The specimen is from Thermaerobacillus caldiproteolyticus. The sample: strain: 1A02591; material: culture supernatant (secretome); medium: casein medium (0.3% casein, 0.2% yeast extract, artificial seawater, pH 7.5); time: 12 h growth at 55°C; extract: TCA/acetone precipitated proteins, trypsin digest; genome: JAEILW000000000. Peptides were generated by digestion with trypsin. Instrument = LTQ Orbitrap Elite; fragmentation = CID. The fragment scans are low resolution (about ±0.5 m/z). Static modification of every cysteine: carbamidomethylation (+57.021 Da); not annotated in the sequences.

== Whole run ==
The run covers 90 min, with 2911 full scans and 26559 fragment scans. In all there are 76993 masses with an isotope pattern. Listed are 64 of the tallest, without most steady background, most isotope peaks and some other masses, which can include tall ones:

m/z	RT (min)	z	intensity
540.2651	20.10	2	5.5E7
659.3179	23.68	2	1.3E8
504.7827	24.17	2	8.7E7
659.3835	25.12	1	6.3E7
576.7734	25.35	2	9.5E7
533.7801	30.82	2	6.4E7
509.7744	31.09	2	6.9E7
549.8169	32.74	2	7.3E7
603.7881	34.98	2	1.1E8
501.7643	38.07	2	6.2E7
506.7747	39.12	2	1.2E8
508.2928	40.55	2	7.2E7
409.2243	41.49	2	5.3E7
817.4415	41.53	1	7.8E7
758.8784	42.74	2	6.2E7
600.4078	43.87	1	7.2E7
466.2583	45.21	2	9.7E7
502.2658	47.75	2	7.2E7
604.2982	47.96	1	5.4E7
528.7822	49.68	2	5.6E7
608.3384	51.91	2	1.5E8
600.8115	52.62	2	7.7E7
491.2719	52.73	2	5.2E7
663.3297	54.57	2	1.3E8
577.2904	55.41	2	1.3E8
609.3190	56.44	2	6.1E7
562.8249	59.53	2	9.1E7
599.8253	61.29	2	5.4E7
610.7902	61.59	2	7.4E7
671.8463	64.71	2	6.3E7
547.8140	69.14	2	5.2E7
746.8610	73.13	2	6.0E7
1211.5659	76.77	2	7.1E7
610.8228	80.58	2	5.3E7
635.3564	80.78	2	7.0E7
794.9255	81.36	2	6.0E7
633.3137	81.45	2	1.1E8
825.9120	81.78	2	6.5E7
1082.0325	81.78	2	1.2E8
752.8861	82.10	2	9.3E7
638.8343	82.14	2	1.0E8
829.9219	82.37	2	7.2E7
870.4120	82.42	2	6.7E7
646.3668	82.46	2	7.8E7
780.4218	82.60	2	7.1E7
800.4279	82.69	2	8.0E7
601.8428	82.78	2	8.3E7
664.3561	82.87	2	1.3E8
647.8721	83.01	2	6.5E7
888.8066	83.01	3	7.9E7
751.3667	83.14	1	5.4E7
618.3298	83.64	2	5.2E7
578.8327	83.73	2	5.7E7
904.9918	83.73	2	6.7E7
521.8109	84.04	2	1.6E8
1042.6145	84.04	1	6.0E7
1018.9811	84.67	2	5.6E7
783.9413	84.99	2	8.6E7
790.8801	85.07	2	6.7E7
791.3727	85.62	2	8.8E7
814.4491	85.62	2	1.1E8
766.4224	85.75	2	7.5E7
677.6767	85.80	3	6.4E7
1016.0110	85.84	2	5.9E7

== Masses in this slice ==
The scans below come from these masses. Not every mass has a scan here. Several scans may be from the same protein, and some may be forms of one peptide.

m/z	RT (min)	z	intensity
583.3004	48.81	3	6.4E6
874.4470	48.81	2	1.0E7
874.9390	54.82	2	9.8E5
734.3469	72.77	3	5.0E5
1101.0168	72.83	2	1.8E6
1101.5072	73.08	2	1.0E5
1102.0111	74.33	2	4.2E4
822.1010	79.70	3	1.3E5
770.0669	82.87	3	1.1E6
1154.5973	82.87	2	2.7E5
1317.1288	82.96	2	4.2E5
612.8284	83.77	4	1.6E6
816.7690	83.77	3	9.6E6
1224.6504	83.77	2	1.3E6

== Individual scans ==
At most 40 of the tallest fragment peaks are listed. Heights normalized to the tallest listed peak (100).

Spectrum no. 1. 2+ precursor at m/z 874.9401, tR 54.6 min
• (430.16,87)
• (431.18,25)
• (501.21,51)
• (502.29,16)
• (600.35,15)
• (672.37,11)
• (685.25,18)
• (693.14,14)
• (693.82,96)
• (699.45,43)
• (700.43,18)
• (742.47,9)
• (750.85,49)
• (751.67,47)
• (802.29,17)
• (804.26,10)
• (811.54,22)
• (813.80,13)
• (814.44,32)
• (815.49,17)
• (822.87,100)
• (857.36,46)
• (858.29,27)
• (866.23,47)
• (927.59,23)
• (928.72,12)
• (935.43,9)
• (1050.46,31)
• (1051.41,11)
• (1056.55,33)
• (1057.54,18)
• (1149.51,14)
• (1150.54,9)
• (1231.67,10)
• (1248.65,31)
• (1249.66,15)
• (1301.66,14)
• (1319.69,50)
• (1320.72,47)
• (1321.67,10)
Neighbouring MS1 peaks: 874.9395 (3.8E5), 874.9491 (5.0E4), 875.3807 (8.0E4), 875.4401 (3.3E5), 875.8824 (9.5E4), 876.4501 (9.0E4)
Ranked matches:
  FTNSN[Deamidated]KEIDVVAPGEK (favoured, 80%)
  FTN[Deamidated]SNKEIDVVAPGEK (outside chance, 15%)
These differ only in where the modification sits.
From: Major intracellular serine protease (HNR31_003402, A0A7V9Z9R1, Thermaerobacillus caldiproteolyticus)
Fragment matches (best match): 430.16 [y4]; 431.18 [y4 isotope]; 501.21 [y5]; 502.29 [y5 isotope]; 600.35 [y6]; 693.82 [y13++]; 699.45 [y7]; 700.43 [y7 isotope]; 750.85 [y14++]; 804.26 [b7-H2O]; 814.44 [y8]; 815.49 [y8 isotope]; 866.23 [precursor-H2O++]; 927.59 [y9]; 928.72 [y9 isotope]; 935.43 [b8]; 1050.46 [b9]; 1051.41 [b9 isotope]; 1056.55 [y10]; 1057.54 [y10 isotope]; 1149.51 [b10]; 1150.54 [b10 isotope]; 1231.67 [b11-NH3]; 1248.65 [b11]; 1249.66 [b11 isotope]; 1301.66 [b12-H2O]; 1319.69 [b12]; 1320.72 [b12 isotope]

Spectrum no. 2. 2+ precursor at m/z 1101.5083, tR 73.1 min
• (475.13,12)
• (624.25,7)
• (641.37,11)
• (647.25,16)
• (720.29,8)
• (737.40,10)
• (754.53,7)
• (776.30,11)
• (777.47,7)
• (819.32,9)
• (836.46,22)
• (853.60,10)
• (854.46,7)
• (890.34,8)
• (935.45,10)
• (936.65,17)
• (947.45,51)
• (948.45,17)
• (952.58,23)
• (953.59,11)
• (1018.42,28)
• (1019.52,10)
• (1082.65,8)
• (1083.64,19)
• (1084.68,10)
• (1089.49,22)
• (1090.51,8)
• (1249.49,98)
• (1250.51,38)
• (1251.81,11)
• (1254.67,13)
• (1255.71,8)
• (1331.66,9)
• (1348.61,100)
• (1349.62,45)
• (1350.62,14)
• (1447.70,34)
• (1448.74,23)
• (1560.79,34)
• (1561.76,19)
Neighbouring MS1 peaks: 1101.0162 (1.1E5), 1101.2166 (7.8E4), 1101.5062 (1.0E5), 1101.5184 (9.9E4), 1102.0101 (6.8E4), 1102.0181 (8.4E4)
Ranked matches:
  AVENN[Deamidated]ILVVCAAGNEGDGNER (outside chance, 35%)
  AVEN[Deamidated]NILVVCAAGNEGDGNER (outside chance, 30%)
These differ only in where the modification sits.
From: Major intracellular serine protease (HNR31_003402, A0A7V9Z9R1, Thermaerobacillus caldiproteolyticus), if the peptide is right
Fragment matches (best match): 475.13 [y4]; 624.25 [b6-H2O]; 647.25 [y6]; 737.40 [b7-H2O]; 776.30 [y7]; 836.46 [b8-H2O]; 854.46 [b8]; 890.34 [y8]; 935.45 [b9-H2O]; 936.65 [b9-NH3]; 947.45 [y9]; 948.45 [y9 isotope]; 953.59 [b9]; 1018.42 [y10]; 1019.52 [y10 isotope]; 1089.49 [y11]; 1090.51 [y11 isotope]; 1249.49 [y12]; 1250.51 [y12 isotope]; 1255.71 [b12]; 1331.66 [y13-NH3]; 1348.61 [y13]; 1349.62 [y13 isotope]; 1447.70 [y14]; 1448.74 [y14 isotope]; 1560.79 [y15]; 1561.76 [y15 isotope]

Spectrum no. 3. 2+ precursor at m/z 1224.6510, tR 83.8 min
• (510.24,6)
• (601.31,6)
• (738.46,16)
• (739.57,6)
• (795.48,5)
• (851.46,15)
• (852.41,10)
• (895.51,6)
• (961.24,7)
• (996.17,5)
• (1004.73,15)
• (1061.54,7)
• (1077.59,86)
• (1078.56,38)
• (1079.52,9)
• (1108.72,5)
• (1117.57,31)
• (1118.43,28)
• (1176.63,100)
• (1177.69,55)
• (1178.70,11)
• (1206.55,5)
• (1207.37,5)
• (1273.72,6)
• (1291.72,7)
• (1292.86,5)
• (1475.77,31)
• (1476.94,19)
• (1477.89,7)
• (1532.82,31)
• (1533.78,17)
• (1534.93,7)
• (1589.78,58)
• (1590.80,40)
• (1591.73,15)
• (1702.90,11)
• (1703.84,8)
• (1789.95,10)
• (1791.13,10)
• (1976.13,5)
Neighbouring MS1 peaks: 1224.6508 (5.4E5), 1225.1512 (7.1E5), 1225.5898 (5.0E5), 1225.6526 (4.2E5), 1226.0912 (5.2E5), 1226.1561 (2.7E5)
Ranked matches:
  VDIISMSLGGPSDVPELHQAVKR (secure, 99%)
From: Major intracellular serine protease (HNR31_003402, A0A7V9Z9R1, Thermaerobacillus caldiproteolyticus)
Fragment matches: 510.24 [b5-H2O]; 601.31 [y5]; 738.46 [y6]; 739.57 [y6 isotope]; 795.48 [y15++]; 851.46 [y7]; 852.41 [y7 isotope]; 895.51 [y17++]; 961.24 [y18++]; 1004.73 [y19++]; 1061.54 [y20++]; 1077.59 [y9]; 1078.56 [y9 isotope]; 1108.72 [y21-H2O++]; 1117.57 [y21++]; 1176.63 [y10]; 1177.69 [y10 isotope]; 1273.72 [y11-H2O]; 1291.72 [y11]; 1292.86 [y11 isotope]; 1475.77 [y13]; 1476.94 [y13 isotope]; 1532.82 [y14]; 1533.78 [y14 isotope]; 1589.78 [y15]; 1590.80 [y15 isotope]; 1702.90 [y16]; 1703.84 [y16 isotope]; 1789.95 [y17]; 1791.13 [y17 isotope]; 1976.13 [b19]

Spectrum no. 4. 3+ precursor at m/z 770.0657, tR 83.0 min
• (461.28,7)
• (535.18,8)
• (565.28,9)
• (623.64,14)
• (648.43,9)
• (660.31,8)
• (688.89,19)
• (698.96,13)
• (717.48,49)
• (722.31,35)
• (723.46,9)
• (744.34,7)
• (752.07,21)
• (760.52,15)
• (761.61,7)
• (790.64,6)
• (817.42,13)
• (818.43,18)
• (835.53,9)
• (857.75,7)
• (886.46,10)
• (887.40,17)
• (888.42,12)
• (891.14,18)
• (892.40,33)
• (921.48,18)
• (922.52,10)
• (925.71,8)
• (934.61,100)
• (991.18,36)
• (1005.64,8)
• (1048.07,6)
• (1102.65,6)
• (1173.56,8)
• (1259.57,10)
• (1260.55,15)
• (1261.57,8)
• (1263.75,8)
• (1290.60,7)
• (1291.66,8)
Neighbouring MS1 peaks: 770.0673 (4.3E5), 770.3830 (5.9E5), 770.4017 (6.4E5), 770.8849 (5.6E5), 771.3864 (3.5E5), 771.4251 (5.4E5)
Relative to scan 3, this peptide measures about 140.11 Da lighter. Moved by the same mass, divided by the ion's charge: that scan's y18++ to 891.14 (y17++ here), y19++ to 934.61 (y18++ here), y20++ to 991.18 (y19++ here).
Ranked matches:
  VDIISM[Oxidation]SLGGPSDVPELHQAVK (probable, 90%)
From: Major intracellular serine protease (HNR31_003402, A0A7V9Z9R1, Thermaerobacillus caldiproteolyticus)
Fragment matches: 461.28 [y8++]; 565.28 [y5-NH3]; 623.64 [y18+++]; 660.31 [y12++]; 688.89 [y13++]; 698.96 [y20+++]; 717.48 [y14++]; 744.34 [b7-H2O]; 817.42 [y16++]; 891.14 [y17++]; 921.48 [y8]; 922.52 [y8 isotope]; 925.71 [y18-H2O++]; 934.61 [y18++]; 991.18 [y19++]; 1173.56 [b12]

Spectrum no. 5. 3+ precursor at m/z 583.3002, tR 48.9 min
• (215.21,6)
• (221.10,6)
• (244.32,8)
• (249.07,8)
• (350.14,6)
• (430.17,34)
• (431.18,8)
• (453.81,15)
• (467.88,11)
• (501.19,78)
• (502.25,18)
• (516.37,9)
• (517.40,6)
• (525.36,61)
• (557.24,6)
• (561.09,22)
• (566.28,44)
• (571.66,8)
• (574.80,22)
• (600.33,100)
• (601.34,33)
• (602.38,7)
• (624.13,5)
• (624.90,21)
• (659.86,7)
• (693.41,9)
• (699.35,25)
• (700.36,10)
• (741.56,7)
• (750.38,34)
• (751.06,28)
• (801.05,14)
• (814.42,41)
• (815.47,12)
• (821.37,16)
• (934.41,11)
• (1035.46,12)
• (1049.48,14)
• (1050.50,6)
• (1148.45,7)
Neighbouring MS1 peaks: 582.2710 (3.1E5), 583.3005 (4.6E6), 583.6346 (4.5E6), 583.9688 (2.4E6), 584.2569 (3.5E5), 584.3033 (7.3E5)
Ranked matches:
  FTNSNKEIDVVAPGEK (secure, 99%)
From: Major intracellular serine protease (HNR31_003402, A0A7V9Z9R1, Thermaerobacillus caldiproteolyticus)
Fragment matches: 221.10 [a2]; 249.07 [b2]; 350.14 [y7++]; 430.17 [y4]; 431.18 [y4 isotope]; 467.88 [b8++]; 501.19 [y5]; 502.25 [y5 isotope]; 516.37 [b9-H2O++]; 525.36 [b9++]; 566.28 [b10-H2O++ or b10-NH3++]; 574.80 [b10++]; 600.33 [y6]; 601.34 [y6 isotope]; 624.13 [b11++]; 659.86 [b12++]; 693.41 [y13++]; 699.35 [y7]; 700.36 [y7 isotope]; 741.56 [y14-H2O++]; 750.38 [y14++]; 801.05 [y15++]; 814.42 [y8]; 815.47 [y8 isotope]; 821.37 [b7]; 934.41 [b8]; 1049.48 [b9]; 1050.50 [b9 isotope]; 1148.45 [b10]

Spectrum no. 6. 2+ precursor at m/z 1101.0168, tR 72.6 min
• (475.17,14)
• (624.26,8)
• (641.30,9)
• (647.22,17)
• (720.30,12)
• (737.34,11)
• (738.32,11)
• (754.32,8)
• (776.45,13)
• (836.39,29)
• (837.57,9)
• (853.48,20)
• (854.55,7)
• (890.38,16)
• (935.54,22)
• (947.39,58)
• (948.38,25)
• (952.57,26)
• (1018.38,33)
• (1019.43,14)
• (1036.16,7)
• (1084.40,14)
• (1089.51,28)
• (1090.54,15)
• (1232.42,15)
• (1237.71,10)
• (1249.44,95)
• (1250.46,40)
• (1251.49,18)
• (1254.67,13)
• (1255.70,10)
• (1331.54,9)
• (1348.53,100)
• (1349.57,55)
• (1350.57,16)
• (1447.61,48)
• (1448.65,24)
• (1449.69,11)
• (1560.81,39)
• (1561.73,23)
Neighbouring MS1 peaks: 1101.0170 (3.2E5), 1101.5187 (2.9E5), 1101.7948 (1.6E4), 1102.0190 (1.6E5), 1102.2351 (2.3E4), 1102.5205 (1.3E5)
Ranked matches:
  AVENNILVVCAAGNEGDGNER (secure, 99%)
From: Major intracellular serine protease (HNR31_003402, A0A7V9Z9R1, Thermaerobacillus caldiproteolyticus)
Fragment matches: 475.17 [y4]; 624.26 [b6-NH3]; 641.30 [b6]; 647.22 [y6]; 737.34 [b7-NH3]; 754.32 [b7]; 776.45 [y7]; 836.39 [b8-NH3]; 853.48 [b8]; 854.55 [b8 isotope]; 890.38 [y8]; 935.54 [b9-NH3]; 947.39 [y9]; 948.38 [y9 isotope]; 952.57 [b9]; 1018.38 [y10]; 1019.43 [y10 isotope]; 1089.51 [y11]; 1090.54 [y11 isotope]; 1232.42 [y12-NH3]; 1237.71 [b12-NH3]; 1249.44 [y12]; 1250.46 [y12 isotope]; 1254.67 [b12]; 1255.70 [b12 isotope]; 1331.54 [y13-NH3]; 1348.53 [y13]; 1349.57 [y13 isotope]; 1447.61 [y14]; 1448.65 [y14 isotope]; 1560.81 [y15]; 1561.73 [y15 isotope]

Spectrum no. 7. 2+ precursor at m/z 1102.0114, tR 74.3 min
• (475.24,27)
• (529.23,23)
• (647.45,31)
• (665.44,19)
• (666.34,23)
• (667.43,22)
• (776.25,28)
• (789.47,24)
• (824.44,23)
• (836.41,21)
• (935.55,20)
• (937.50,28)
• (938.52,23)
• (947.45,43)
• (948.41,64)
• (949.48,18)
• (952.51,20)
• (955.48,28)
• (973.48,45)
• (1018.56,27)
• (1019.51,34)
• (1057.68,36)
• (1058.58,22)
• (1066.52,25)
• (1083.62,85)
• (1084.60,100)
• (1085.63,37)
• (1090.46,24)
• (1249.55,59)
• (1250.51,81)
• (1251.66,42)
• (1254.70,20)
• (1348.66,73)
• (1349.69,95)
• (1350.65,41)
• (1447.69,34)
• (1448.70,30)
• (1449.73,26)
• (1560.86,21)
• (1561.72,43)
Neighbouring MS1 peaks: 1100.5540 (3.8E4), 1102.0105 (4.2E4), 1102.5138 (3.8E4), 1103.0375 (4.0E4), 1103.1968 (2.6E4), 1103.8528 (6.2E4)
Ranked matches:
  AVENNILVVCAAGN[Deamidated]EGDGNER via the M+1 peak (probable, 90%)
From: Major intracellular serine protease (HNR31_003402, A0A7V9Z9R1, Thermaerobacillus caldiproteolyticus)
Fragment matches: 475.24 [y4]; 647.45 [y6]; 666.34 [y13-H2O++]; 776.25 [y7]; 836.41 [b8-NH3]; 935.55 [b9-NH3]; 948.41 [y9]; 949.48 [y9 isotope]; 952.51 [b9]; 1019.51 [y10]; 1090.46 [y11]; 1250.51 [y12]; 1251.66 [y12 isotope]; 1254.70 [b12]; 1349.69 [y13]; 1350.65 [y13 isotope]; 1561.72 [y15]

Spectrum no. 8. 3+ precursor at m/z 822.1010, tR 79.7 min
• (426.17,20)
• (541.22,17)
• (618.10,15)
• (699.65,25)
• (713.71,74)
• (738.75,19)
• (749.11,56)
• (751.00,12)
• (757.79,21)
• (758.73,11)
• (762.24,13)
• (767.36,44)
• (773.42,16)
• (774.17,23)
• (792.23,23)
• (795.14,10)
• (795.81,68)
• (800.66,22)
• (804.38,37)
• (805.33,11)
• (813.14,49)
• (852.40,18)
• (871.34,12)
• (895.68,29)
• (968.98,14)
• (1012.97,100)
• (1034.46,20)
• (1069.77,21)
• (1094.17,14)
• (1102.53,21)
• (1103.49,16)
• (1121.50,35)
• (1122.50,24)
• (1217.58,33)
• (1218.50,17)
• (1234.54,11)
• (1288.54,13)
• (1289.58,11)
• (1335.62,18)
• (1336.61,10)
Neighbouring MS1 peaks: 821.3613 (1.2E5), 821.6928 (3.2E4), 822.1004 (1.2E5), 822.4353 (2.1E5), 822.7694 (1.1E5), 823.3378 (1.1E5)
Relative to scan 3, this peptide measures about 15.99 Da heavier. The peaks in common include that scan's y15++ and y17++. Moved by the same mass, divided by the ion's charge: that scan's y18++ to 968.98, y19++ to 1012.97.
Ranked matches:
  VDIISM[Oxidation]SLGGPSDVPELHQAVKR (probable, 90%)
From: Major intracellular serine protease (HNR31_003402, A0A7V9Z9R1, Thermaerobacillus caldiproteolyticus)
Fragment matches: 738.75 [y13++]; 751.00 [y21+++]; 762.24 [b7]; 767.36 [y14++]; 795.81 [y15++]; 852.40 [y16++]; 895.68 [y17++]; 968.98 [y18++]; 1012.97 [y19++]; 1288.54 [b13]; 1289.58 [b13 isotope]

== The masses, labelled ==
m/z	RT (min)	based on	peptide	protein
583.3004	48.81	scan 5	FTNSNKEIDVVAPGEK	Major intracellular serine protease (A0A7V9Z9R1)
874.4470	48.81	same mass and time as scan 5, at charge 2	FTNSNKEIDVVAPGEK	Major intracellular serine protease (A0A7V9Z9R1)
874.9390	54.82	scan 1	FTNSN[Deamidated]KEIDVVAPGEK (site uncertain)	Major intracellular serine protease (A0A7V9Z9R1)
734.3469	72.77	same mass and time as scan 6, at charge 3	AVENNILVVCAAGNEGDGNER	Major intracellular serine protease (A0A7V9Z9R1)
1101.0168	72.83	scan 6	AVENNILVVCAAGNEGDGNER	Major intracellular serine protease (A0A7V9Z9R1)
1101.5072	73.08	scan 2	AVENN[Deamidated]ILVVCAAGNEGDGNER (only a guess)	Major intracellular serine protease (A0A7V9Z9R1), if the peptide is right
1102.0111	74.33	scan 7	AVENNILVVCAAGN[Deamidated]EGDGNER via the M+1 peak	Major intracellular serine protease (A0A7V9Z9R1)
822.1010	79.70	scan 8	VDIISM[Oxidation]SLGGPSDVPELHQAVKR	Major intracellular serine protease (A0A7V9Z9R1)
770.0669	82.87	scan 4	VDIISM[Oxidation]SLGGPSDVPELHQAVK	Major intracellular serine protease (A0A7V9Z9R1)
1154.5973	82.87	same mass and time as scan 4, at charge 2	VDIISM[Oxidation]SLGGPSDVPELHQAVK	Major intracellular serine protease (A0A7V9Z9R1)
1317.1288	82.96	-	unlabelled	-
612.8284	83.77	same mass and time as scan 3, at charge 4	VDIISMSLGGPSDVPELHQAVKR	Major intracellular serine protease (A0A7V9Z9R1)
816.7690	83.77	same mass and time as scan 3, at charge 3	VDIISMSLGGPSDVPELHQAVKR	Major intracellular serine protease (A0A7V9Z9R1)
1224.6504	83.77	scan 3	VDIISMSLGGPSDVPELHQAVKR	Major intracellular serine protease (A0A7V9Z9R1)

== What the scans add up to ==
- Scans 1, 3, 4, 5, 6, 7 and 8: 4 peptides of Major intracellular serine protease (HNR31_003402, A0A7V9Z9R1, Thermaerobacillus caldiproteolyticus). These scans cover residues 148-191 and 219-234 of its 324 residues. Scan 2 may belong here too.